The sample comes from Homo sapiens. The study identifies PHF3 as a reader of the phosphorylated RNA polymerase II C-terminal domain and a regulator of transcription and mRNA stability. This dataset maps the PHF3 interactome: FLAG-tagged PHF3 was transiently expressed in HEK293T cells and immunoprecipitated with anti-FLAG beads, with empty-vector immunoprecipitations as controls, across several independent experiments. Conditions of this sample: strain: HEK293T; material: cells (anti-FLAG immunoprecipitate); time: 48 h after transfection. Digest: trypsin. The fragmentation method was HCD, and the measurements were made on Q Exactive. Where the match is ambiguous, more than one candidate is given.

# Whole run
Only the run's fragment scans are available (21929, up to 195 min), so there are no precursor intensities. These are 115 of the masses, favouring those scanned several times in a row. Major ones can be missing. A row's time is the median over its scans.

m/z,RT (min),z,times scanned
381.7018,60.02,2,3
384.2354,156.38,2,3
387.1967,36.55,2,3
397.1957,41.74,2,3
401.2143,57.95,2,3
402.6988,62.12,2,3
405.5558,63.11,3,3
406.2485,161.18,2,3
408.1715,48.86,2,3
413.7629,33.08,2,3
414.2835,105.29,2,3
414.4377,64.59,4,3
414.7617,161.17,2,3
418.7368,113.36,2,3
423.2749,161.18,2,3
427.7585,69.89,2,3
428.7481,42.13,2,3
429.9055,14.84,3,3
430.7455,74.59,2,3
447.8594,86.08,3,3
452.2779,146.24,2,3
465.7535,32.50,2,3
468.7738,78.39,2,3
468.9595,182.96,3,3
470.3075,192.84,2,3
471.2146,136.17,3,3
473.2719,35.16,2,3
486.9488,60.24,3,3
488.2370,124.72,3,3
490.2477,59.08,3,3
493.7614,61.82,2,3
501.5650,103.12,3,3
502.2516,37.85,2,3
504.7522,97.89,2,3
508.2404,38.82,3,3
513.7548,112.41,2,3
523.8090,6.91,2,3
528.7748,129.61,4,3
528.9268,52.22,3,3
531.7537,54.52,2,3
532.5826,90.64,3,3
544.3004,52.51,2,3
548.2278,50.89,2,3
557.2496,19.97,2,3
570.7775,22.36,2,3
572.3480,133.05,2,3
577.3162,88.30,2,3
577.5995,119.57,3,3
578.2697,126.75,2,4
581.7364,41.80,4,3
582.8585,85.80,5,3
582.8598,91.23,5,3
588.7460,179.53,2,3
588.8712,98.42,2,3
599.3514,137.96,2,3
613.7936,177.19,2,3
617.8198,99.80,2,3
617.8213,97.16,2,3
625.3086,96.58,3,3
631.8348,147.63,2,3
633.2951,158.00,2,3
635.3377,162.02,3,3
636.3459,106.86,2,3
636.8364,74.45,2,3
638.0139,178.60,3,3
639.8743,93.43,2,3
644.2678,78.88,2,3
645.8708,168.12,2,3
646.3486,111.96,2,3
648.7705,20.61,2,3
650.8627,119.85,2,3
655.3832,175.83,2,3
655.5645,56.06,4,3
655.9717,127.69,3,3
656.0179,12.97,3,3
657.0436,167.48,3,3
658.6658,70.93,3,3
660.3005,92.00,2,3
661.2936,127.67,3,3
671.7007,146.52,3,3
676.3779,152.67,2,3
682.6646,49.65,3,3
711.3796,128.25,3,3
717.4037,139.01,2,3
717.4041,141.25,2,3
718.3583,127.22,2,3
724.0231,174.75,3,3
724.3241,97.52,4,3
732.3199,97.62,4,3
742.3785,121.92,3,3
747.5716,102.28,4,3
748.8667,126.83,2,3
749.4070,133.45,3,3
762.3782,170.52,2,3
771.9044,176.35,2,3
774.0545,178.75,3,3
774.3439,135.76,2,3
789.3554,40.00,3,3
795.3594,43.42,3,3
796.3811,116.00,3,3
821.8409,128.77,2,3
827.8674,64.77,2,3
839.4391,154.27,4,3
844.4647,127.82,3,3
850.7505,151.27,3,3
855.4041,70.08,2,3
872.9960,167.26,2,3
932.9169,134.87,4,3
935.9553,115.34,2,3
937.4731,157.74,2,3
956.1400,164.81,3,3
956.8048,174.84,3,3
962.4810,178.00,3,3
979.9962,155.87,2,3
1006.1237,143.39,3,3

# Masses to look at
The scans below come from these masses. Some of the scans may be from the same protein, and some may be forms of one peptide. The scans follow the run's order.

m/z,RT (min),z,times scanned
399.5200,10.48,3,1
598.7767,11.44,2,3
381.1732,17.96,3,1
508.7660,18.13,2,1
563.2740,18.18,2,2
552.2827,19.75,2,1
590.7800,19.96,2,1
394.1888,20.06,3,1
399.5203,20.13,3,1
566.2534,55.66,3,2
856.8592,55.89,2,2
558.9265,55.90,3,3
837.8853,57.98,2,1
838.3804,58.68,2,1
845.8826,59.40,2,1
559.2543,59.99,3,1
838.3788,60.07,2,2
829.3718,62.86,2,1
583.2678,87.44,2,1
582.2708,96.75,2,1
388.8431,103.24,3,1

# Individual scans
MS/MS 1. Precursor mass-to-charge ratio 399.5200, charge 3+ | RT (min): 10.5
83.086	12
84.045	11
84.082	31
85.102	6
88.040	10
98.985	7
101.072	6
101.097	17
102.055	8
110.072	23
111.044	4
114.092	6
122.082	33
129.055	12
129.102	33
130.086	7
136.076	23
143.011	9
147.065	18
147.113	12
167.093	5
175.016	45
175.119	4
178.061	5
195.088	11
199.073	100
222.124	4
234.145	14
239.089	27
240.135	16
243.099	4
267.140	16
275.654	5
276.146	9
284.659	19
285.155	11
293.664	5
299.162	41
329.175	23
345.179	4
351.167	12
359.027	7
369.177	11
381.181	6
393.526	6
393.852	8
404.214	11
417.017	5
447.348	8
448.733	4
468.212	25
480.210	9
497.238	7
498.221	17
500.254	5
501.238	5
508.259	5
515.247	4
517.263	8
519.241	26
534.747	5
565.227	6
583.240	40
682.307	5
Proposed peptide: QKEEVDSM[Oxidation]SK
Match confidence: 99%
Alternatives: none found
From: PHD finger protein 3 (PHF3, Q92576)
Interpreted peaks: 84.045 -> imm. E-H2O | 84.082 -> imm. K-NH3 | 88.040 -> imm. D | 101.072 -> a1 | 102.055 -> imm. E | 129.102 -> y1-H2O | 130.086 -> y1-NH3 | 147.113 -> y1 | 234.145 -> y2 | 240.135 -> b2-NH3 | 369.177 -> b3-NH3 | 381.181 -> y3 | 404.214 -> y4-CH4SO | 468.212 -> y4 | 497.238 -> b4-H2O | 498.221 -> b4-NH3 | 515.247 -> b4 | 519.241 -> y5-CH4SO | 534.747 -> y9^2 | 565.227 -> y5-H2O | 583.240 -> y5 | 682.307 -> y6

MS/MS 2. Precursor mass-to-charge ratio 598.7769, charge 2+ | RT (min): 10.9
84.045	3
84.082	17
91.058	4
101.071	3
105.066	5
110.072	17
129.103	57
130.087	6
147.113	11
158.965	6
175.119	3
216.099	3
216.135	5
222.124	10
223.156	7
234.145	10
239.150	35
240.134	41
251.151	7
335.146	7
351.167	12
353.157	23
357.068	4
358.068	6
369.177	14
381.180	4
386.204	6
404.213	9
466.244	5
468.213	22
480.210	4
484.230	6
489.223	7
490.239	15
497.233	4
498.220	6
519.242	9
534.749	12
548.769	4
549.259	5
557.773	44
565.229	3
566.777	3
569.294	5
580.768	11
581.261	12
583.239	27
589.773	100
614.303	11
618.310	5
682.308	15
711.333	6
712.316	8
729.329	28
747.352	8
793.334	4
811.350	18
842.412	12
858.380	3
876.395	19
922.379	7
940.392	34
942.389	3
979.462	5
The same neutral mass as scan 1, in a different charge state and at about the same time. The peaks in common include scan 1's y1, y2, y3, y4, y5, y6 and y9^2.
Proposed peptide: QKEEVDSM[Oxidation]SK
Match confidence: 99%
Alternatives: none found
From: PHD finger protein 3 (PHF3, Q92576)
Interpreted peaks: 84.045 -> imm. E-H2O | 84.082 -> imm. K-NH3 | 101.071 -> a1 | 129.103 -> y1-H2O | 130.087 -> y1-NH3 | 147.113 -> y1 | 216.135 -> y2-H2O | 234.145 -> y2 | 239.150 -> b2-H2O | 240.134 -> b2-NH3 | 369.177 -> b3-NH3 | 381.180 -> y3 | 386.204 -> b3 | 404.213 -> y4-CH4SO | 468.213 -> y4 | 497.233 -> b4-H2O | 498.220 -> b4-NH3 | 519.242 -> y5-CH4SO | 534.749 -> y9^2 | 565.229 -> y5-H2O | 566.777 -> parent-CH4SO^2 | 583.239 -> y5 | 589.773 -> parent-H2O^2 | 618.310 -> y6-CH4SO | 682.308 -> y6 | 711.333 -> b6-H2O | 712.316 -> b6-NH3 | 747.352 -> y7-CH4SO | 793.334 -> y7-H2O | 811.350 -> y7 | 876.395 -> y8-CH4SO | 922.379 -> y8-H2O | 940.392 -> y8

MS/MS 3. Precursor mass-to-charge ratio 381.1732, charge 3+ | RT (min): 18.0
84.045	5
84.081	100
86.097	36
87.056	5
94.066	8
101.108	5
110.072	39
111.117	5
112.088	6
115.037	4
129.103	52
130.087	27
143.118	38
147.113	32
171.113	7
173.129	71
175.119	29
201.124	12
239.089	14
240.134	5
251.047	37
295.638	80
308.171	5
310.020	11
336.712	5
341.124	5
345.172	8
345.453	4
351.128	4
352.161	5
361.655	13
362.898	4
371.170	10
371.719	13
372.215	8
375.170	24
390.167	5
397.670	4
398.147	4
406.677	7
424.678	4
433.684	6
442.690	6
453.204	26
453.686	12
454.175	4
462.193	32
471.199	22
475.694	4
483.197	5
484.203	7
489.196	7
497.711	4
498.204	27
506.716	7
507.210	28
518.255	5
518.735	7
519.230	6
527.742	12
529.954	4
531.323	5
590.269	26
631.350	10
Proposed peptide: SLEKPEGSEK and a calcium ion in place of two protons (+37.947 Da), position not fixed by the fragments
Match confidence: 90%
Alternatives: none found
From: PHD finger protein 3 (PHF3, Q92576)
Interpreted peaks: 84.045 -> imm. E-H2O | 84.081 -> imm. K-NH3 | 86.097 -> imm. L/I | 101.108 -> imm. K | 129.103 -> y1-H2O | 130.087 -> y1-NH3 | 147.113 -> y1 | 173.129 -> a2 | 201.124 -> b2 | 352.161 -> y9^3 | 361.655 -> b6^2 | 375.170 -> parent-H2O^3 | 390.167 -> b7^2 | 424.678 -> b8-H2O^2 | 433.684 -> b8^2 | 462.193 -> y8-H2O^2 | 471.199 -> y8^2 | 489.196 -> b9-H2O^2 | 498.204 -> b9^2 | 518.735 -> y9-H2O^2 | 519.230 -> y9-NH3^2 | 527.742 -> y9^2

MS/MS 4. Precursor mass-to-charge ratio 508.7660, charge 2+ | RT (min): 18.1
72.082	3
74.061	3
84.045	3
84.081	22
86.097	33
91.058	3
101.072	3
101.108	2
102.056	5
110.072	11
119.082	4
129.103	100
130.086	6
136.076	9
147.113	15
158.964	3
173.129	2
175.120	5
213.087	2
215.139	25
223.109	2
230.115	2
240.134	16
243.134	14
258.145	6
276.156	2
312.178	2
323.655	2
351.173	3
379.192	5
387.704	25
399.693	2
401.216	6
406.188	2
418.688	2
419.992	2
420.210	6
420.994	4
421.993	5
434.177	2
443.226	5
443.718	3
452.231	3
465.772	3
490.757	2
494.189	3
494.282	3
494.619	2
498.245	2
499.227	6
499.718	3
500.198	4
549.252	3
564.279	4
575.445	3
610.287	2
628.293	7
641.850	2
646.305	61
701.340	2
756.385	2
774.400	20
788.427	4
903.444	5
Proposed peptide: LEKPEGSEK
Match confidence: 99%
Alternatives: none found
From: PHD finger protein 3 (PHF3, Q92576)
Interpreted peaks: 84.045 -> imm. E-H2O | 84.081 -> imm. K-NH3 | 86.097 -> imm. L/I | 101.108 -> imm. K | 102.056 -> imm. E | 129.103 -> y1-H2O | 130.086 -> y1-NH3 | 147.113 -> y1 | 215.139 -> a2 | 243.134 -> b2 | 258.145 -> y2-H2O | 276.156 -> y2 | 323.655 -> y6^2 | 379.192 -> y7-NH3^2 | 387.704 -> y7^2 | 420.210 -> y4 | 500.198 -> internal PEGSE | 549.252 -> y5 | 628.293 -> y6-H2O | 646.305 -> y6 | 756.385 -> y7-H2O | 774.400 -> y7 | 903.444 -> y8

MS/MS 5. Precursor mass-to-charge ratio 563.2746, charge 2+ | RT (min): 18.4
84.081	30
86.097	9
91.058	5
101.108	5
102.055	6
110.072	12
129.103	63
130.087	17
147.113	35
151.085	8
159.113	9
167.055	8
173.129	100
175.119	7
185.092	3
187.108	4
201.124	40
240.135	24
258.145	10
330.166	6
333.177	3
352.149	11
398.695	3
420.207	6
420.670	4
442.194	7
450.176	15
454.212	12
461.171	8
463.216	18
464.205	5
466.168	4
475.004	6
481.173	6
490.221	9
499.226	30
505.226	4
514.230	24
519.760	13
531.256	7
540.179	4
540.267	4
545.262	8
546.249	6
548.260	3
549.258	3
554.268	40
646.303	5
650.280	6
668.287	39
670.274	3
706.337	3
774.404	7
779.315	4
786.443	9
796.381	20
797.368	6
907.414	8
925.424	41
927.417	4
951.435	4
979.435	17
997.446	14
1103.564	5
Against scan 3, this peptide measures about 15.96 Da lighter. Shared peaks include that scan's b2 and y1. Shifted by that mass, divided by the ion's charge: scan 3's b9^2 to 490.221, y8^2 to 463.216, y9^2 to 519.760.
Proposed peptide: SLEKPEGSEK with a sodium ion in place of a proton (+21.982 Da) (unlocalised)
Match confidence: 90%
Alternatives: none found
From: PHD finger protein 3 (PHF3, Q92576)
Interpreted peaks: 84.081 -> imm. K-NH3 | 86.097 -> imm. L/I | 101.108 -> imm. K | 102.055 -> imm. E | 129.103 -> y1-H2O | 130.087 -> y1-NH3 | 147.113 -> y1 | 173.129 -> a2 | 201.124 -> b2 | 258.145 -> y2-H2O | 352.149 -> b3 | 420.207 -> y4 | 454.212 -> y8-H2O^2 | 463.216 -> y8^2 | 490.221 -> b9^2 | 519.760 -> y9^2 | 549.258 -> y5 | 554.268 -> parent-H2O^2 | 646.303 -> y6 | 706.337 -> b6 | 774.404 -> y7 | 907.414 -> y8-H2O | 925.424 -> y8 | 951.435 -> a9 | 979.435 -> b9

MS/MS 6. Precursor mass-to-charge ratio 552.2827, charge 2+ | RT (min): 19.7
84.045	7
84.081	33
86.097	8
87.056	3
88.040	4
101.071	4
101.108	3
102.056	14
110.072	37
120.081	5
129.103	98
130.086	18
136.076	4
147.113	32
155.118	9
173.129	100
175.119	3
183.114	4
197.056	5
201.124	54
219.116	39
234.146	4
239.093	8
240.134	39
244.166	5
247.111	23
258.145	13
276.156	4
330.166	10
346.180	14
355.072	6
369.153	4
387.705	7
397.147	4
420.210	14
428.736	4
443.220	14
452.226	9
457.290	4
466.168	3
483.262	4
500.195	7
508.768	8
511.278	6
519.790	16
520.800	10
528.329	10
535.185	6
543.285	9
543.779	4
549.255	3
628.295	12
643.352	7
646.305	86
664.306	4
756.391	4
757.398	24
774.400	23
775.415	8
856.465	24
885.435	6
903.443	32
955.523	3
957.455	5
Compared with scan 5, the neutral mass is about 21.98 Da lighter. Recurring here: that scan's b2, y1, y4, y5, y6 and y7. Moved by the same mass, divided by the ion's charge: that scan's b3 to 330.166, b9 to 957.455, y8 to 903.443, y8^2 to 452.226, y9^2 to 508.768.
Proposed peptide: SLEKPEGSEK
Match confidence: 99%
Alternatives: none found
From: PHD finger protein 3 (PHF3, Q92576)
Interpreted peaks: 84.045 -> imm. E-H2O | 84.081 -> imm. K-NH3 | 86.097 -> imm. L/I | 101.108 -> imm. K | 102.056 -> imm. E | 129.103 -> y1-H2O | 130.086 -> y1-NH3 | 147.113 -> y1 | 173.129 -> a2 | 183.114 -> b2-H2O | 201.124 -> b2 | 258.145 -> y2-H2O | 276.156 -> y2 | 330.166 -> b3 | 387.705 -> y7^2 | 420.210 -> y4 | 443.220 -> y8-H2O^2 | 452.226 -> y8^2 | 508.768 -> y9^2 | 549.255 -> y5 | 628.295 -> y6-H2O | 646.305 -> y6 | 756.391 -> y7-H2O | 774.400 -> y7 | 885.435 -> y8-H2O | 903.443 -> y8 | 957.455 -> b9

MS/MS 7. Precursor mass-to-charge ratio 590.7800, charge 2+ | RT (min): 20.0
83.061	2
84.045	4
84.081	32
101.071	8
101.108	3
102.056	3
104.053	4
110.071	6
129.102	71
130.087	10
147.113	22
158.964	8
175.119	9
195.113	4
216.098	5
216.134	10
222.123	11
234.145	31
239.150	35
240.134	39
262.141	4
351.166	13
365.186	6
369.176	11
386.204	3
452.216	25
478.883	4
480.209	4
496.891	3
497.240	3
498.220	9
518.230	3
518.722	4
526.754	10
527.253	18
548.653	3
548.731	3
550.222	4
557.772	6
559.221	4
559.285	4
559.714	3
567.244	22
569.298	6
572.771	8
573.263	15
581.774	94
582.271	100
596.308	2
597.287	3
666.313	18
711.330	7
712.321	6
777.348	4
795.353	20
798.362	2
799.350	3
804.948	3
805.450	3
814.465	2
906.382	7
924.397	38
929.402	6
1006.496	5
Compared with scan 1, this peptide measures about 15.99 Da lighter. Shared peaks include scan 1's y1 and y2. Shifted by that mass, divided by the ion's charge: that scan's y3 to 365.186, y4 to 452.216, y5 to 567.244, y6 to 666.313, y9^2 to 526.754.
Proposed peptide: QKEEVDSMSK
Match confidence: 99%
Alternatives: none found
From: PHD finger protein 3 (PHF3, Q92576)
Interpreted peaks: 84.045 -> imm. E-H2O | 84.081 -> imm. K-NH3 | 101.071 -> a1 | 101.108 -> imm. K | 102.056 -> imm. E | 104.053 -> imm. M | 129.102 -> y1-H2O | 130.087 -> y1-NH3 | 147.113 -> y1 | 216.134 -> y2-H2O | 234.145 -> y2 | 239.150 -> b2-H2O | 240.134 -> b2-NH3 | 365.186 -> y3 | 369.176 -> b3-NH3 | 386.204 -> b3 | 452.216 -> y4 | 497.240 -> b4-H2O | 498.220 -> b4-NH3 | 526.754 -> y9^2 | 550.222 -> y5-NH3 | 567.244 -> y5 | 581.774 -> parent-H2O^2 | 582.271 -> parent-NH3^2 | 596.308 -> b5-H2O | 597.287 -> b5-NH3 | 666.313 -> y6 | 711.330 -> b6-H2O | 712.321 -> b6-NH3 | 777.348 -> y7-H2O | 795.353 -> y7 | 798.362 -> b7-H2O | 799.350 -> b7-NH3 | 906.382 -> y8-H2O | 924.397 -> y8 | 929.402 -> b8-H2O

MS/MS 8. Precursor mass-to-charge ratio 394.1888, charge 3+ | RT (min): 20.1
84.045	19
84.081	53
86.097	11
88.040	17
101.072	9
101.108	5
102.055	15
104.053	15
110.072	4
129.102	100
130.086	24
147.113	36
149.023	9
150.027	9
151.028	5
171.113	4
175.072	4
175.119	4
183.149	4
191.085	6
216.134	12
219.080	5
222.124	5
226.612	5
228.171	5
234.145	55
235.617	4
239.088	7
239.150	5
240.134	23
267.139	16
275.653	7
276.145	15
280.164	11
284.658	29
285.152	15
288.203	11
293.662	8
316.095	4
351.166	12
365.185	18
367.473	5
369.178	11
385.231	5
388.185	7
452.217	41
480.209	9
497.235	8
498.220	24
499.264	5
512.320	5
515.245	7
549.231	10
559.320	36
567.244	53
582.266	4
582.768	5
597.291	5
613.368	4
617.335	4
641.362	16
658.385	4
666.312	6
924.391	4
The same neutral mass as scan 7, at another charge and at about the same time. Shared peaks include scan 7's y1, y2, y3, y4, y5, y6 and y8.
Proposed peptide: QKEEVDSMSK
Match confidence: 99%
Alternatives: none found
From: PHD finger protein 3 (PHF3, Q92576)
Interpreted peaks: 84.045 -> imm. E-H2O | 84.081 -> imm. K-NH3 | 88.040 -> imm. D | 101.072 -> a1 | 101.108 -> imm. K | 102.055 -> imm. E | 104.053 -> imm. M | 129.102 -> y1-H2O | 130.086 -> y1-NH3 | 147.113 -> y1 | 191.085 -> internal SM-CO | 216.134 -> y2-H2O | 219.080 -> internal SM | 226.612 -> y4^2 | 234.145 -> y2 | 239.150 -> b2-H2O | 240.134 -> b2-NH3 | 365.185 -> y3 | 369.178 -> b3-NH3 | 388.185 -> parent-H2O^3 | 452.217 -> y4 | 497.235 -> b4-H2O | 498.220 -> b4-NH3 | 515.245 -> b4 | 549.231 -> y5-H2O | 567.244 -> y5 | 597.291 -> b5-NH3 | 666.312 -> y6 | 924.391 -> y8

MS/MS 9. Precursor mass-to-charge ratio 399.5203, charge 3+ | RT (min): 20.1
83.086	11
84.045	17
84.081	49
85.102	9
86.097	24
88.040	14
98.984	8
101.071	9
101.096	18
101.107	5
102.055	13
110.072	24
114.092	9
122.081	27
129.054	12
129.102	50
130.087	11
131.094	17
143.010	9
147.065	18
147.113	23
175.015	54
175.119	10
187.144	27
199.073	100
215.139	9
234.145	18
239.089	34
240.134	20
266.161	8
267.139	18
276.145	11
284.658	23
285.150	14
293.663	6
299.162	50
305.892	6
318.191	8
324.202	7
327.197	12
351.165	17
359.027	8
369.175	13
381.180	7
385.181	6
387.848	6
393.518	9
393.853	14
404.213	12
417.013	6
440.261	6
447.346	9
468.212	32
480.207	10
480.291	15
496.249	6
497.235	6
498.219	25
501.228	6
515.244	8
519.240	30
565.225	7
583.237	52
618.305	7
The same neutral mass as scan 2, at another charge, but 9 min later. Recurring here: scan 2's y1, y2, y3, y4 and y5.
Proposed peptide: QKEEVDSM[Oxidation]SK
Match confidence: 99%
Alternatives: none found
From: PHD finger protein 3 (PHF3, Q92576)
Interpreted peaks: 84.045 -> imm. E-H2O | 84.081 -> imm. K-NH3 | 88.040 -> imm. D | 101.071 -> a1 | 101.107 -> imm. K | 102.055 -> imm. E | 129.102 -> y1-H2O | 130.087 -> y1-NH3 | 147.113 -> y1 | 234.145 -> y2 | 240.134 -> b2-NH3 | 369.175 -> b3-NH3 | 381.180 -> y3 | 393.518 -> parent-H2O^3 | 404.213 -> y4-CH4SO | 468.212 -> y4 | 497.235 -> b4-H2O | 498.219 -> b4-NH3 | 515.244 -> b4 | 519.240 -> y5-CH4SO | 565.225 -> y5-H2O | 583.237 -> y5 | 618.305 -> y6-CH4SO

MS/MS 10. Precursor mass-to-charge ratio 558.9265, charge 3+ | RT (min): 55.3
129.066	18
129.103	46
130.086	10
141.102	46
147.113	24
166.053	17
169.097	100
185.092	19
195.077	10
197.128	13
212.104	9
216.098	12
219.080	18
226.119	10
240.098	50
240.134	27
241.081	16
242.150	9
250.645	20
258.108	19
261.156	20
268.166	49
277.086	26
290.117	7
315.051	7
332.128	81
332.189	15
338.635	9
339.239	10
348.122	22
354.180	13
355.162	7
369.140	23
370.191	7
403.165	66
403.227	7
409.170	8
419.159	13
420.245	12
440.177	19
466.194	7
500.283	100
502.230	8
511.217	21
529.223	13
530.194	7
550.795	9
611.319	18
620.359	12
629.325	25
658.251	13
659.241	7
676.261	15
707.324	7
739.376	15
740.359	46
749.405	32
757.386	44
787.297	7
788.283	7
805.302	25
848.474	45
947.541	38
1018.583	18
Proposed peptide: EQEAAM[Oxidation]EIQEPAANK
Match confidence: 99%
Alternatives: none found
From: PHD finger protein 3 (PHF3, Q92576)
Interpreted peaks: 129.103 -> y1-H2O | 130.086 -> y1-NH3 | 141.102 -> internal PA-CO | 147.113 -> y1 | 169.097 -> internal PA | 219.080 -> internal AM[Oxidation] | 240.098 -> b2-H2O | 240.134 -> internal PAA | 241.081 -> b2-NH3 | 242.150 -> internal IQ | 250.645 -> y5^2 | 258.108 -> b2 | 261.156 -> y2 | 277.086 -> internal M[Oxidation]E | 290.117 -> internal AAM[Oxidation] | 332.189 -> y3 | 348.122 -> internal AM[Oxidation]E | 354.180 -> internal PAAN | 355.162 -> internal QEP | 369.140 -> b3-H2O | 370.191 -> y7-H2O^2 | 403.227 -> y4 | 419.159 -> internal EAAM[Oxidation] | 440.177 -> b4-H2O | 500.283 -> y5 | 511.217 -> b5-H2O | 529.223 -> b5 | 611.319 -> y6-H2O | 629.325 -> y6 | 658.251 -> b6-H2O | 676.261 -> b6 | 739.376 -> y7-H2O | 740.359 -> y7-NH3 | 757.386 -> y7 | 787.297 -> b7-H2O | 788.283 -> b7-NH3 | 805.302 -> b7

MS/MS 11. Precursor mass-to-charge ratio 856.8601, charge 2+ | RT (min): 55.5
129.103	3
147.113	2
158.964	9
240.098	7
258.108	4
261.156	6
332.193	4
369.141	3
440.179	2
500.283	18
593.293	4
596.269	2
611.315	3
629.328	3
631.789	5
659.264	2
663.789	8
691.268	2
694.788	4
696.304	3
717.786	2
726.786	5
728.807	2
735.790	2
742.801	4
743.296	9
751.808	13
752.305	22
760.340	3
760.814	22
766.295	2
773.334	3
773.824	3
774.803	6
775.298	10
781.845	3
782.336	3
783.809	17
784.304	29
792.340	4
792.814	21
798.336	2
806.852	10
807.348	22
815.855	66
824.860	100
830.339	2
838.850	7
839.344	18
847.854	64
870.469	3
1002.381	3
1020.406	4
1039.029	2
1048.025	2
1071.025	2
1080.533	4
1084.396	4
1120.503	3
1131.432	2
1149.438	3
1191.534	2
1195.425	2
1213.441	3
Relative to scan 10, the neutral mass is about 37.95 Da heavier. Recurring here: that scan's b2, y1, y2, y3, y5 and y6.
Proposed peptide: EQEAAM[Oxidation]EIQEPAANK and a calcium ion in place of two protons (+37.947 Da), position not fixed by the fragments
Match confidence: 90%
Alternatives: none found
From: PHD finger protein 3 (PHF3, Q92576)
Interpreted peaks: 129.103 -> y1-H2O | 147.113 -> y1 | 240.098 -> b2-H2O | 258.108 -> b2 | 261.156 -> y2 | 332.193 -> y3 | 369.141 -> b3-H2O | 440.179 -> b4-H2O | 500.283 -> y5 | 611.315 -> y6-H2O | 629.328 -> y6 | 631.789 -> y12-CH4SO^2 | 663.789 -> y12^2 | 760.340 -> y14-CH4SO^2 | 792.340 -> y14^2 | 824.860 -> parent-CH4SO^2 | 847.854 -> parent-H2O^2 | 870.469 -> y8 | 1084.396 -> b9 | 1120.503 -> y10-CH4SO | 1149.438 -> b10-CH4SO | 1191.534 -> y11-CH4SO | 1195.425 -> b10-H2O | 1213.441 -> b10

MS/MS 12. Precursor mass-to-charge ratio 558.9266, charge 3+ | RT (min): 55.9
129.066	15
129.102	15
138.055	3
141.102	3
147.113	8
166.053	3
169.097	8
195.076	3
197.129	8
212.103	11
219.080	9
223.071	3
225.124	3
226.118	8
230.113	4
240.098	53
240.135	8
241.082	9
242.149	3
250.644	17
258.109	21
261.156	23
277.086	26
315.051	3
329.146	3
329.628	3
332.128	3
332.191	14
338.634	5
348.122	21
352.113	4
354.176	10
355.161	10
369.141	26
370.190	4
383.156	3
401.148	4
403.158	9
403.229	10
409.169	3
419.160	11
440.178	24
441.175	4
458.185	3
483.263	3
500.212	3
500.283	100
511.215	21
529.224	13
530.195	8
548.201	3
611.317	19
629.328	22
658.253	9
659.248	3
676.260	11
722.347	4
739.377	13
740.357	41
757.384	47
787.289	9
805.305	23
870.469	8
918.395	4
The same precursor as scan 10. Recurring here: that scan's y1, y2, y3, y4, y5, y5^2, y6 and y7.
Proposed peptide: EQEAAM[Oxidation]EIQEPAANK
Match confidence: 99%
Alternatives: none found
From: PHD finger protein 3 (PHF3, Q92576)
Interpreted peaks: 129.102 -> y1-H2O | 141.102 -> internal PA-CO | 147.113 -> y1 | 169.097 -> internal PA | 219.080 -> internal AM[Oxidation] | 230.113 -> a2 | 240.098 -> b2-H2O | 240.135 -> internal PAA | 241.082 -> b2-NH3 | 242.149 -> internal IQ | 250.644 -> y5^2 | 258.109 -> b2 | 261.156 -> y2 | 277.086 -> internal M[Oxidation]E | 329.146 -> internal QEA | 332.191 -> y3 | 348.122 -> internal AM[Oxidation]E | 354.176 -> internal PAAN | 355.161 -> internal QEP | 369.141 -> b3-H2O | 370.190 -> y7-H2O^2 | 403.229 -> y4 | 419.160 -> internal EAAM[Oxidation] | 440.178 -> b4-H2O | 458.185 -> b4 | 500.283 -> y5 | 511.215 -> b5-H2O | 529.224 -> b5 | 611.317 -> y6-H2O | 629.328 -> y6 | 658.253 -> b6-H2O | 676.260 -> b6 | 739.377 -> y7-H2O | 740.357 -> y7-NH3 | 757.384 -> y7 | 787.289 -> b7-H2O | 805.305 -> b7 | 870.469 -> y8 | 918.395 -> b8

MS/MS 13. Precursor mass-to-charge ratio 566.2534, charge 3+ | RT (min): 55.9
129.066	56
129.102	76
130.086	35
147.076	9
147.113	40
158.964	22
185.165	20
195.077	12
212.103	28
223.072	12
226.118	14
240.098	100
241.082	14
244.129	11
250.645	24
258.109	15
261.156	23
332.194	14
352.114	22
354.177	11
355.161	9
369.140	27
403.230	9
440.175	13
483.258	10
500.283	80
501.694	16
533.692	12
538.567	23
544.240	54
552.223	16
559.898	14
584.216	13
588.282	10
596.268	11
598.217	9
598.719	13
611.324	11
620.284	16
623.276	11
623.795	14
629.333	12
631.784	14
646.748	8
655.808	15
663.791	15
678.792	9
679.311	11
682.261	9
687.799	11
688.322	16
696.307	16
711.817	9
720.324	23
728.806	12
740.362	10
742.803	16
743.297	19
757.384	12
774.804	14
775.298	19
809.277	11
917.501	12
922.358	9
Compared with scan 12, the neutral mass is about 21.98 Da heavier. Shared peaks include scan 12's b2, y1, y2, y3, y4, y5, y5^2 and y7.
Proposed peptide: EQEAAM[Oxidation]EIQEPAANK + a sodium ion in place of a proton (+21.982 Da) (site open)
Match confidence: 90%
Alternatives: none found
From: PHD finger protein 3 (PHF3, Q92576)
Interpreted peaks: 129.102 -> y1-H2O | 130.086 -> y1-NH3 | 147.113 -> y1 | 240.098 -> b2-H2O | 241.082 -> b2-NH3 | 244.129 -> y2-NH3 | 250.645 -> y5^2 | 258.109 -> b2 | 261.156 -> y2 | 332.194 -> y3 | 354.177 -> internal PAAN | 355.161 -> internal QEP | 369.140 -> b3-H2O | 403.230 -> y4 | 440.175 -> b4-H2O | 483.258 -> y5-NH3 | 500.283 -> y5 | 620.284 -> y11^2 | 655.808 -> y12^2 | 711.817 -> y13-NH3^2 | 720.324 -> y13^2 | 740.362 -> y7-NH3 | 757.384 -> y7 | 809.277 -> b7-H2O | 922.358 -> b8-H2O

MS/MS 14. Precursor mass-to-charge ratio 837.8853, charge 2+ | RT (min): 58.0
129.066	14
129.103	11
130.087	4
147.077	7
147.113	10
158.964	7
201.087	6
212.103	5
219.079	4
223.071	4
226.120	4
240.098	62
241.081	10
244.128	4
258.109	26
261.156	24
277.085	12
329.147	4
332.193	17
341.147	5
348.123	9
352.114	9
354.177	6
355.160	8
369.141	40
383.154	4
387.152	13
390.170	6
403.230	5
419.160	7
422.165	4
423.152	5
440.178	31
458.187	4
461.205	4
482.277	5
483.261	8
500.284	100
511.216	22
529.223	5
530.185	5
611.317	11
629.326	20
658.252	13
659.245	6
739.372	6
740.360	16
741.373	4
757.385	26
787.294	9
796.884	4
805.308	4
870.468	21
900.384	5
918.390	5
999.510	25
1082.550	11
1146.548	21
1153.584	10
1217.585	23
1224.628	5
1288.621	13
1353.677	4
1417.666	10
Same neutral mass as scan 10, in a different charge state, but 3 min later. Shared peaks include that scan's b7, y1, y2, y3, y4, y5, y6 and y7.
Proposed peptide: EQEAAM[Oxidation]EIQEPAANK
Match confidence: 99%
Alternatives: none found
From: PHD finger protein 3 (PHF3, Q92576)
Interpreted peaks: 129.103 -> y1-H2O | 130.087 -> y1-NH3 | 147.113 -> y1 | 201.087 -> internal EA | 219.079 -> internal AM[Oxidation] | 240.098 -> b2-H2O | 241.081 -> b2-NH3 | 244.128 -> y2-NH3 | 258.109 -> b2 | 261.156 -> y2 | 277.085 -> internal M[Oxidation]E | 329.147 -> internal QEA | 332.193 -> y3 | 348.123 -> internal AM[Oxidation]E | 354.177 -> internal PAAN | 355.160 -> internal QEP | 369.141 -> b3-H2O | 387.152 -> b3 | 390.170 -> internal M[Oxidation]EI | 403.230 -> y4 | 419.160 -> internal EAAM[Oxidation] | 440.178 -> b4-H2O | 458.187 -> b4 | 461.205 -> internal AM[Oxidation]EI | 483.261 -> y5-NH3 | 500.284 -> y5 | 511.216 -> b5-H2O | 529.223 -> b5 | 611.317 -> y6-H2O | 629.326 -> y6 | 658.252 -> b6-H2O | 739.372 -> y7-H2O | 740.360 -> y7-NH3 | 757.385 -> y7 | 787.294 -> b7-H2O | 805.308 -> b7 | 870.468 -> y8 | 900.384 -> b8-H2O | 918.390 -> b8 | 999.510 -> y9 | 1082.550 -> y10-CH4SO | 1146.548 -> y10 | 1153.584 -> y11-CH4SO | 1217.585 -> y11 | 1224.628 -> y12-CH4SO | 1288.621 -> y12 | 1417.666 -> y13

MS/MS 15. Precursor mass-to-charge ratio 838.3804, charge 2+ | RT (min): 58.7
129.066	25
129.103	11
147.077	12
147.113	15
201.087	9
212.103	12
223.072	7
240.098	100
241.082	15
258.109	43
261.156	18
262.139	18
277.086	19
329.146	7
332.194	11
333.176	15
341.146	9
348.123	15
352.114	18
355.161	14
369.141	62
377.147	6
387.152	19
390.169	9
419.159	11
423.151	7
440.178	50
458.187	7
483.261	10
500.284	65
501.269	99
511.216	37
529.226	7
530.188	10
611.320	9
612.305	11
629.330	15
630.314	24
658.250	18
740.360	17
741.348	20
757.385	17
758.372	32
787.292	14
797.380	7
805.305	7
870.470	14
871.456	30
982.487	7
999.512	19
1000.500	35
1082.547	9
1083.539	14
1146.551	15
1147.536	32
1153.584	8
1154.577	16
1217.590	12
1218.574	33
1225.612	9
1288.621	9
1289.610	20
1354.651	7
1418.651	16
Compared with scan 12, this peptide measures about 0.99 Da heavier. Shared peaks include scan 12's b2, b4, b5, b7 and y1. Shifted by that mass: that scan's y2 to 262.139, y3 to 333.176, y5 to 501.269, y6 to 630.314, y7 to 758.372.
Proposed peptide: EQEAAM[Oxidation]EIQEPAAN[Deamidated]K
Match confidence: 80%
Alternatives: EQEAAM[Oxidation]EIQ[Deamidated]EPAANK (5%)
Localization is not certain.
From: PHD finger protein 3 (PHF3, Q92576)
Interpreted peaks under the best match: 129.103 -> y1-H2O | 147.113 -> y1 | 201.087 -> internal EA | 240.098 -> b2-H2O | 241.082 -> b2-NH3 | 258.109 -> b2 | 262.139 -> y2 | 277.086 -> internal M[Oxidation]E | 329.146 -> internal QEA | 333.176 -> y3 | 348.123 -> internal AM[Oxidation]E | 355.161 -> internal QEP | 369.141 -> b3-H2O | 387.152 -> b3 | 390.169 -> internal M[Oxidation]EI | 419.159 -> internal EAAM[Oxidation] | 440.178 -> b4-H2O | 458.187 -> b4 | 501.269 -> y5 | 511.216 -> b5-H2O | 529.226 -> b5 | 612.305 -> y6-H2O | 630.314 -> y6 | 658.250 -> b6-H2O | 740.360 -> y7-H2O | 741.348 -> y7-NH3 | 758.372 -> y7 | 787.292 -> b7-H2O | 805.305 -> b7 | 871.456 -> y8 | 982.487 -> y9-H2O | 1000.500 -> y9 | 1083.539 -> y10-CH4SO | 1147.536 -> y10 | 1154.577 -> y11-CH4SO | 1218.574 -> y11 | 1225.612 -> y12-CH4SO | 1289.610 -> y12 | 1354.651 -> y13-CH4SO | 1418.651 -> y13

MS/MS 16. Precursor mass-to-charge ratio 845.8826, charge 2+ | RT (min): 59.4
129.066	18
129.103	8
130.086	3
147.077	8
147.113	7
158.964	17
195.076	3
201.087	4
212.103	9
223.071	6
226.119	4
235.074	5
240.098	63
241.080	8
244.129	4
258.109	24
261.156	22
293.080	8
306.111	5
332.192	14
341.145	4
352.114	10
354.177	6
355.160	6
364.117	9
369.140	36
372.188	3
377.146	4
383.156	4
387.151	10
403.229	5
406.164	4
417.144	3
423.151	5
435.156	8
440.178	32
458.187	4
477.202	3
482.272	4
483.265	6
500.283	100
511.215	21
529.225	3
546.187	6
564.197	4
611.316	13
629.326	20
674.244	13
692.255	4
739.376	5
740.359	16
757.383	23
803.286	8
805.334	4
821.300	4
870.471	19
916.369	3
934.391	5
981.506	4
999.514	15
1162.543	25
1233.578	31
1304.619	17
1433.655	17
Against scan 12, the neutral mass is about 15.99 Da heavier. Shared peaks include scan 12's y1, y2, y3, y4, y5, y6, y7 and y8. Shifted by that mass: that scan's b6 to 692.255, b7 to 821.300, b8 to 934.391.
Proposed peptide: EQEAAM[Dioxidation]EIQEPAANK
Match confidence: 90%
Alternatives: none found
From: PHD finger protein 3 (PHF3, Q92576)
Interpreted peaks: 129.103 -> y1-H2O | 130.086 -> y1-NH3 | 147.113 -> y1 | 201.087 -> internal EA | 235.074 -> internal AM[Dioxidation] | 240.098 -> b2-H2O | 241.080 -> b2-NH3 | 244.129 -> y2-NH3 | 258.109 -> b2 | 261.156 -> y2 | 293.080 -> internal M[Dioxidation]E | 306.111 -> internal AAM[Dioxidation] | 332.192 -> y3 | 354.177 -> internal PAAN | 355.160 -> internal QEP | 364.117 -> internal AM[Dioxidation]E | 369.140 -> b3-H2O | 387.151 -> b3 | 403.229 -> y4 | 406.164 -> internal M[Dioxidation]EI | 435.156 -> internal EAAM[Dioxidation] | 440.178 -> b4-H2O | 458.187 -> b4 | 477.202 -> internal AM[Dioxidation]EI | 500.283 -> y5 | 511.215 -> b5-H2O | 529.225 -> b5 | 611.316 -> y6-H2O | 629.326 -> y6 | 674.244 -> b6-H2O | 692.255 -> b6 | 739.376 -> y7-H2O | 740.359 -> y7-NH3 | 757.383 -> y7 | 803.286 -> b7-H2O | 821.300 -> b7 | 870.471 -> y8 | 916.369 -> b8-H2O | 934.391 -> b8 | 981.506 -> y9-H2O | 999.514 -> y9 | 1162.543 -> y10 | 1233.578 -> y11 | 1304.619 -> y12 | 1433.655 -> y13

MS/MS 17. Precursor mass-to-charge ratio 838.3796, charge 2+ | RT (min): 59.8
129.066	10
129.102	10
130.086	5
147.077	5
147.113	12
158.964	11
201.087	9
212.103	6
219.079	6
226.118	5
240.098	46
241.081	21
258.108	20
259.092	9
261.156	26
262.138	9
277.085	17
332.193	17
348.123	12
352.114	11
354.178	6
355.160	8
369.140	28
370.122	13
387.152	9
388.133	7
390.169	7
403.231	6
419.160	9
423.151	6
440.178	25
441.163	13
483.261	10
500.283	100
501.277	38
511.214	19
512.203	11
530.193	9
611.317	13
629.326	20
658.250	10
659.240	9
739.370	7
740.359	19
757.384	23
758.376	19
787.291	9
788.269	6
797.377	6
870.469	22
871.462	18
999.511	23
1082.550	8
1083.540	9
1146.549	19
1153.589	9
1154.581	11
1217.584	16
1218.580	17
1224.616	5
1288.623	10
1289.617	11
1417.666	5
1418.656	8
Proposed peptide: EQEAAM[Oxidation]EIQEPAANK selected as M+1
Match confidence: 90%
Alternatives: none found
From: PHD finger protein 3 (PHF3, Q92576)
Interpreted peaks: 129.102 -> y1-H2O | 130.086 -> y1-NH3 | 147.113 -> y1 | 201.087 -> internal EA | 219.079 -> internal AM[Oxidation] | 240.098 -> b2-H2O | 241.081 -> b2-NH3 | 258.108 -> b2 | 261.156 -> y2 | 277.085 -> internal M[Oxidation]E | 332.193 -> y3 | 348.123 -> internal AM[Oxidation]E | 354.178 -> internal PAAN | 355.160 -> internal QEP | 369.140 -> b3-H2O | 370.122 -> b3-NH3 | 387.152 -> b3 | 390.169 -> internal M[Oxidation]EI | 403.231 -> y4 | 419.160 -> internal EAAM[Oxidation] | 440.178 -> b4-H2O | 441.163 -> b4-NH3 | 483.261 -> y5-NH3 | 500.283 -> y5 | 511.214 -> b5-H2O | 512.203 -> b5-NH3 | 611.317 -> y6-H2O | 629.326 -> y6 | 658.250 -> b6-H2O | 659.240 -> b6-NH3 | 739.370 -> y7-H2O | 740.359 -> y7-NH3 | 757.384 -> y7 | 787.291 -> b7-H2O | 870.469 -> y8 | 999.511 -> y9 | 1082.550 -> y10-CH4SO | 1146.549 -> y10 | 1153.589 -> y11-CH4SO | 1217.584 -> y11 | 1218.580 -> y11 isotope | 1224.616 -> y12-CH4SO | 1288.623 -> y12 | 1289.617 -> y12 isotope | 1417.666 -> y13

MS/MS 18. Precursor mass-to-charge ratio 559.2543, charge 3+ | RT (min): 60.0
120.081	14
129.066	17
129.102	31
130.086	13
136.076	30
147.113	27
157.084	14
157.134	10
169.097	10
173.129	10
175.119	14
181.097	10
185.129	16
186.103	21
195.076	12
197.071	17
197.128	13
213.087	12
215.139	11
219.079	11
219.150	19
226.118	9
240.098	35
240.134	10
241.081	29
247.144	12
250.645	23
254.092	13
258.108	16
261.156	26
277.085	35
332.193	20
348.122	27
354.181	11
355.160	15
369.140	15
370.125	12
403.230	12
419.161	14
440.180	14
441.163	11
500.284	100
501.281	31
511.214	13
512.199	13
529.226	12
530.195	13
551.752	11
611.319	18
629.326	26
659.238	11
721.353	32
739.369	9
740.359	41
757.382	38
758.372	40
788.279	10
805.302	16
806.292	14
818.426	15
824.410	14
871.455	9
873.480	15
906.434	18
Against scan 12, the neutral mass is about 0.98 Da heavier. Shared peaks include scan 12's b7, y1, y2, y3, y4, y5, y5^2 and y6. Moved by the same mass: that scan's y7 to 758.372, y8 to 871.455.
Proposed peptide: EQEAAM[Oxidation]EIQ[Deamidated]EPAANK
Match confidence: 70%
Alternatives: none of these (30%)
From: PHD finger protein 3 (PHF3, Q92576), if the peptide is right
Interpreted peaks: 129.102 -> y1-H2O | 130.086 -> y1-NH3 | 147.113 -> y1 | 169.097 -> internal PA | 219.079 -> internal AM[Oxidation] | 240.098 -> b2-H2O | 240.134 -> internal PAA | 241.081 -> b2-NH3 | 250.645 -> y5^2 | 258.108 -> b2 | 261.156 -> y2 | 277.085 -> internal M[Oxidation]E | 332.193 -> y3 | 348.122 -> internal AM[Oxidation]E | 369.140 -> b3-H2O | 370.125 -> b3-NH3 | 403.230 -> y4 | 419.161 -> internal EAAM[Oxidation] | 440.180 -> b4-H2O | 441.163 -> b4-NH3 | 500.284 -> y5 | 511.214 -> b5-H2O | 512.199 -> b5-NH3 | 529.226 -> b5 | 611.319 -> y6-H2O | 629.326 -> y6 | 659.238 -> b6-NH3 | 740.359 -> y7-H2O | 758.372 -> y7 | 788.279 -> b7-NH3 | 805.302 -> b7 | 871.455 -> y8

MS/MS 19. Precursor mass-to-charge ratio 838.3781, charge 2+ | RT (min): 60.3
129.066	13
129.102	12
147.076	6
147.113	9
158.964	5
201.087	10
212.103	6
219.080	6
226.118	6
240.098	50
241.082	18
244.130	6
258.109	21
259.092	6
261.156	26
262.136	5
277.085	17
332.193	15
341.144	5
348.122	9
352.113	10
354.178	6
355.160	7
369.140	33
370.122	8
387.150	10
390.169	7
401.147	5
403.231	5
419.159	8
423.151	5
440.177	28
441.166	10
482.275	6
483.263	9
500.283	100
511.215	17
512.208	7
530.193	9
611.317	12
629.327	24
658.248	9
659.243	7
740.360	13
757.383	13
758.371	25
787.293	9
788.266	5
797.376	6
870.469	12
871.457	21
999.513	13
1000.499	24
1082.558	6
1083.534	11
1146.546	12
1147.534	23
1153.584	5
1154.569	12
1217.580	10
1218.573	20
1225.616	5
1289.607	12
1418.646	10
Relative to scan 12, the neutral mass is about 0.98 Da heavier. Recurring here: that scan's b2, y1, y2, y3, y4, y5 and y6. Moved by the same mass: scan 12's y7 to 758.371, y8 to 871.457.
Proposed peptide: EQEAAM[Oxidation]EIQ[Deamidated]EPAANK
Match confidence: 95%
Alternatives: none found
From: PHD finger protein 3 (PHF3, Q92576)
Interpreted peaks: 129.102 -> y1-H2O | 147.113 -> y1 | 201.087 -> internal EA | 219.080 -> internal AM[Oxidation] | 240.098 -> b2-H2O | 241.082 -> b2-NH3 | 244.130 -> y2-NH3 | 258.109 -> b2 | 259.092 -> internal Q[Deamidated]E | 261.156 -> y2 | 277.085 -> internal M[Oxidation]E | 332.193 -> y3 | 348.122 -> internal AM[Oxidation]E | 354.178 -> internal PAAN | 369.140 -> b3-H2O | 370.122 -> b3-NH3 | 387.150 -> b3 | 390.169 -> internal M[Oxidation]EI | 403.231 -> y4 | 419.159 -> internal EAAM[Oxidation] | 440.177 -> b4-H2O | 441.166 -> b4-NH3 | 483.263 -> y5-NH3 | 500.283 -> y5 | 511.215 -> b5-H2O | 611.317 -> y6-H2O | 629.327 -> y6 | 658.248 -> b6-H2O | 659.243 -> b6-NH3 | 740.360 -> y7-H2O | 758.371 -> y7 | 787.293 -> b7-H2O | 871.457 -> y8 | 1000.499 -> y9 | 1083.534 -> y10-CH4SO | 1147.534 -> y10 | 1154.569 -> y11-CH4SO | 1218.573 -> y11 | 1225.616 -> y12-CH4SO | 1289.607 -> y12 | 1418.646 -> y13

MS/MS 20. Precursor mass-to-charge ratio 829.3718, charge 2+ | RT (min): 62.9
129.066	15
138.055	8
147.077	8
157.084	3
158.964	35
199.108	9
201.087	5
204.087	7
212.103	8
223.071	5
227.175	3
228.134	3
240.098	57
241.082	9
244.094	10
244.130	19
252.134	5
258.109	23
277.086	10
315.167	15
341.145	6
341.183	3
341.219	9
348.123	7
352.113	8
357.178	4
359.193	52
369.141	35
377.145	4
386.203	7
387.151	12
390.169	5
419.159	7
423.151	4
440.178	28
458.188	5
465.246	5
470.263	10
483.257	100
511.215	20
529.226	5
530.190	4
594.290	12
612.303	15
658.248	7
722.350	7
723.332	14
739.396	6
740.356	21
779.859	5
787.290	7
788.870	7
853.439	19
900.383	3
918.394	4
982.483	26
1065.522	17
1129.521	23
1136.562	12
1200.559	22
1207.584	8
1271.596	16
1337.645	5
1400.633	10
Relative to scan 14, the neutral mass is about 17.03 Da lighter. Shared peaks include that scan's b2, b3, b4, b5 and b8. Shifted by that mass: scan 14's y2 to 244.130, y3 to 315.167, y4 to 386.203, y5 to 483.257, y6 to 612.303.
Proposed peptide: EQEAAM[Oxidation]EIQEPAAN[Ammonia-loss]K
Match confidence: 75%
Alternatives: none of these (25%)
From: PHD finger protein 3 (PHF3, Q92576), if the peptide is right
Interpreted peaks: 201.087 -> internal EA | 240.098 -> b2-H2O | 241.082 -> b2-NH3 | 244.130 -> y2 | 258.109 -> b2 | 277.086 -> internal M[Oxidation]E | 315.167 -> y3 | 348.123 -> internal AM[Oxidation]E | 369.141 -> b3-H2O | 386.203 -> y4 | 387.151 -> b3 | 390.169 -> internal M[Oxidation]EI | 419.159 -> internal EAAM[Oxidation] | 440.178 -> b4-H2O | 458.188 -> b4 | 483.257 -> y5 | 511.215 -> b5-H2O | 529.226 -> b5 | 594.290 -> y6-H2O | 612.303 -> y6 | 658.248 -> b6-H2O | 722.350 -> y7-H2O | 723.332 -> y7-NH3 | 740.356 -> y7 | 787.290 -> b7-H2O | 853.439 -> y8 | 900.383 -> b8-H2O | 918.394 -> b8 | 982.483 -> y9 | 1065.522 -> y10-CH4SO | 1129.521 -> y10 | 1136.562 -> y11-CH4SO | 1200.559 -> y11 | 1271.596 -> y12 | 1400.633 -> y13

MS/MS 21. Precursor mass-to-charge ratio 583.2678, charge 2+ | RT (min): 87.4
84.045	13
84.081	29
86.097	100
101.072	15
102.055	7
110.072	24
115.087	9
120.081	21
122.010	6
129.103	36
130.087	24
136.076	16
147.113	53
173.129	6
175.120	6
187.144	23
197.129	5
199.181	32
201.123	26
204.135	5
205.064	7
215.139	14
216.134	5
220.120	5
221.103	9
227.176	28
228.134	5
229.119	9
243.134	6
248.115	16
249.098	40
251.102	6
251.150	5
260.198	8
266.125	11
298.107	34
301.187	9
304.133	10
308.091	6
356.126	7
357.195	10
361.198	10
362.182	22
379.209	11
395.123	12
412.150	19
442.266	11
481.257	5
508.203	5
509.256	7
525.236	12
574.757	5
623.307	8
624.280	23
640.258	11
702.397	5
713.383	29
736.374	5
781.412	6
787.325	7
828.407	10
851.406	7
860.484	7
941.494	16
Proposed peptide: QHLFDLNC[Trioxidation]K
Match confidence: 90%
Alternatives: none found
From: PHD finger protein 3 (PHF3, Q92576)
Interpreted peaks: 84.045 -> imm. Q-NH3 | 84.081 -> imm. K-NH3 | 86.097 -> imm. L/I | 101.072 -> a1 | 110.072 -> imm. H | 120.081 -> imm. F | 129.103 -> y1-H2O | 130.087 -> y1-NH3 | 147.113 -> y1 | 201.123 -> internal DL-CO | 228.134 -> internal LN | 229.119 -> internal DL | 248.115 -> b2-H2O | 249.098 -> b2-NH3 | 251.150 -> internal HL | 266.125 -> b2 | 298.107 -> y2 | 361.198 -> b3-H2O | 362.182 -> b3-NH3 | 379.209 -> b3 | 395.123 -> y3-NH3 | 412.150 -> y3 | 508.203 -> y4-NH3 | 509.256 -> b4-NH3 | 525.236 -> y4 | 574.757 -> parent-NH3^2 | 624.280 -> b5-NH3 | 640.258 -> y5 | 736.374 -> b6-H2O | 787.325 -> y6 | 851.406 -> b7-NH3

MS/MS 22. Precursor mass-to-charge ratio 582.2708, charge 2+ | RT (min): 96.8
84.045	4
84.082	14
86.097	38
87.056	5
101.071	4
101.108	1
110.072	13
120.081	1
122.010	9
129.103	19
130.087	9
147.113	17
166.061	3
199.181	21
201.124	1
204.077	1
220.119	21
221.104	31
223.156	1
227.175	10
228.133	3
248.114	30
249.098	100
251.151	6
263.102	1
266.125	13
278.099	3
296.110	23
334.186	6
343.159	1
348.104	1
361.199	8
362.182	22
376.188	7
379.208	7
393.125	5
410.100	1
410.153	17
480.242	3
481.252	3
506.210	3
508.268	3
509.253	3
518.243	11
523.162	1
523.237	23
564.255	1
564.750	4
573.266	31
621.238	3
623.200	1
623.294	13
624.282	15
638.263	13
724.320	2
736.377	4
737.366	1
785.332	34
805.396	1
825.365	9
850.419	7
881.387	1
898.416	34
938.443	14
Against scan 21, this peptide measures about 1.99 Da lighter. Shared peaks include that scan's b2, b3 and y1. Moved by the same mass: scan 21's y2 to 296.110, y3 to 410.153, y4 to 523.237, y5 to 638.263, y6 to 785.332.
Proposed peptide: QHLFDLNC[Methylthio]K
Match confidence: 99%
Alternatives: none found
From: PHD finger protein 3 (PHF3, Q92576)
Interpreted peaks: 84.045 -> imm. Q-NH3 | 84.082 -> imm. K-NH3 | 86.097 -> imm. L/I | 87.056 -> imm. N | 101.071 -> a1 | 101.108 -> imm. K | 110.072 -> imm. H | 120.081 -> imm. F | 129.103 -> y1-H2O | 130.087 -> y1-NH3 | 147.113 -> y1 | 223.156 -> internal HL-CO | 228.133 -> internal LN | 248.114 -> b2-H2O | 249.098 -> b2-NH3 | 251.151 -> internal HL | 263.102 -> internal FD | 266.125 -> b2 | 278.099 -> y2-H2O | 296.110 -> y2 | 343.159 -> internal DLN | 361.199 -> b3-H2O | 362.182 -> b3-NH3 | 376.188 -> internal LFD | 379.208 -> b3 | 393.125 -> y3-NH3 | 410.153 -> y3 | 506.210 -> y4-NH3 | 508.268 -> b4-H2O | 509.253 -> b4-NH3 | 518.243 -> y8^2 | 523.237 -> y4 | 573.266 -> parent-H2O^2 | 621.238 -> y5-NH3 | 623.294 -> b5-H2O | 624.282 -> b5-NH3 | 638.263 -> y5 | 736.377 -> b6-H2O | 737.366 -> b6-NH3 | 785.332 -> y6 | 850.419 -> b7-H2O | 881.387 -> y7-NH3 | 898.416 -> y7

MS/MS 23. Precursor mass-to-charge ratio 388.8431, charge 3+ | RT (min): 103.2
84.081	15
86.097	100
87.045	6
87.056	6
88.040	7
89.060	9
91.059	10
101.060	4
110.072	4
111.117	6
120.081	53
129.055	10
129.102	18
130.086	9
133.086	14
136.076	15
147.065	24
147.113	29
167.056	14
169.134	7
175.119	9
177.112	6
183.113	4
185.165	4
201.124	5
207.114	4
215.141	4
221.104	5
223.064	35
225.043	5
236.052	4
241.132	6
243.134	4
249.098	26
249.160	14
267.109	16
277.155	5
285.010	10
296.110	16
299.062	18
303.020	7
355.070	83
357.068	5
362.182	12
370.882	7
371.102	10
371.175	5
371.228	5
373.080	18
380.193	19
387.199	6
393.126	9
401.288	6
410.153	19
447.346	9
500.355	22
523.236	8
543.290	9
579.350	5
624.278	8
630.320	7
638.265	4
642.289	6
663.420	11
Relative to scan 22, the neutral mass is about 0.98 Da heavier. Shared peaks include that scan's y1, y2, y3, y4 and y5. Moved by the same mass: scan 22's b2 to 267.109, b3 to 380.193.
Proposed peptide: Q[Deamidated]HLFDLNC[Methylthio]K
Match confidence: 99%
Alternatives: none found
From: PHD finger protein 3 (PHF3, Q92576)
Interpreted peaks: 84.081 -> imm. K-NH3 | 86.097 -> imm. L/I | 87.056 -> imm. N | 88.040 -> imm. D | 110.072 -> imm. H | 120.081 -> imm. F | 129.102 -> y1-H2O | 130.086 -> y1-NH3 | 147.113 -> y1 | 249.098 -> b2-H2O | 267.109 -> b2 | 296.110 -> y2 | 362.182 -> b3-H2O | 380.193 -> b3 | 393.126 -> y3-NH3 | 410.153 -> y3 | 523.236 -> y4 | 624.278 -> b5-H2O | 638.265 -> y5 | 642.289 -> b5

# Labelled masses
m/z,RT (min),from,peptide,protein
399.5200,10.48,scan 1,QKEEVDSM[Oxidation]SK,PHF3
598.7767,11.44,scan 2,QKEEVDSM[Oxidation]SK,PHF3
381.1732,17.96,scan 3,"SLEKPEGSEK, carrying a calcium ion in place of two protons (+37.947 Da) at an undetermined site",PHF3
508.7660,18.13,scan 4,LEKPEGSEK,PHF3
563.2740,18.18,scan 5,SLEKPEGSEK with a sodium ion in place of a proton (+21.982 Da) (unlocalised),PHF3
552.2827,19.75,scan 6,SLEKPEGSEK,PHF3
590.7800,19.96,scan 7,QKEEVDSMSK,PHF3
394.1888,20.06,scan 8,QKEEVDSMSK,PHF3
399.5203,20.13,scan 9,QKEEVDSM[Oxidation]SK,PHF3
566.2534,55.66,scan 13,"EQEAAM[Oxidation]EIQEPAANK, carrying a sodium ion in place of a proton (+21.982 Da) at an undetermined site",PHF3
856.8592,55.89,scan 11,EQEAAM[Oxidation]EIQEPAANK with a calcium ion in place of two protons (+37.947 Da) (unlocalised),PHF3
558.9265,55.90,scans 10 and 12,EQEAAM[Oxidation]EIQEPAANK,PHF3
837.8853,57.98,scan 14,EQEAAM[Oxidation]EIQEPAANK,PHF3
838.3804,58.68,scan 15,EQEAAM[Oxidation]EIQEPAAN[Deamidated]K (site uncertain),PHF3
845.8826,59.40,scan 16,EQEAAM[Dioxidation]EIQEPAANK,PHF3
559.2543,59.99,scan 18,EQEAAM[Oxidation]EIQ[Deamidated]EPAANK (uncertain),"PHF3, if the peptide is right"
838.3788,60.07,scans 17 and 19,EQEAAM[Oxidation]EIQ[Deamidated]EPAANK,PHF3
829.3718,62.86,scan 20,EQEAAM[Oxidation]EIQEPAAN[Ammonia-loss]K (uncertain),"PHF3, if the peptide is right"
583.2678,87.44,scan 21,QHLFDLNC[Trioxidation]K,PHF3
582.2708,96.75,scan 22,QHLFDLNC[Methylthio]K,PHF3
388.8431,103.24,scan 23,Q[Deamidated]HLFDLNC[Methylthio]K,PHF3

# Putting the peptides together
- Scans 1, 2, 3, 4, 5, 6, 7, 8, 9, 10, 11, 12, 13, 14, 15, 16, 17, 19, 21, 22 and 23: 5 peptides of PHD finger protein 3 (PHF3, Q92576). These scans cover residues 1069-1103 and 1111-1119 of its 2039 residues. Scans 18 and 20 may belong here too.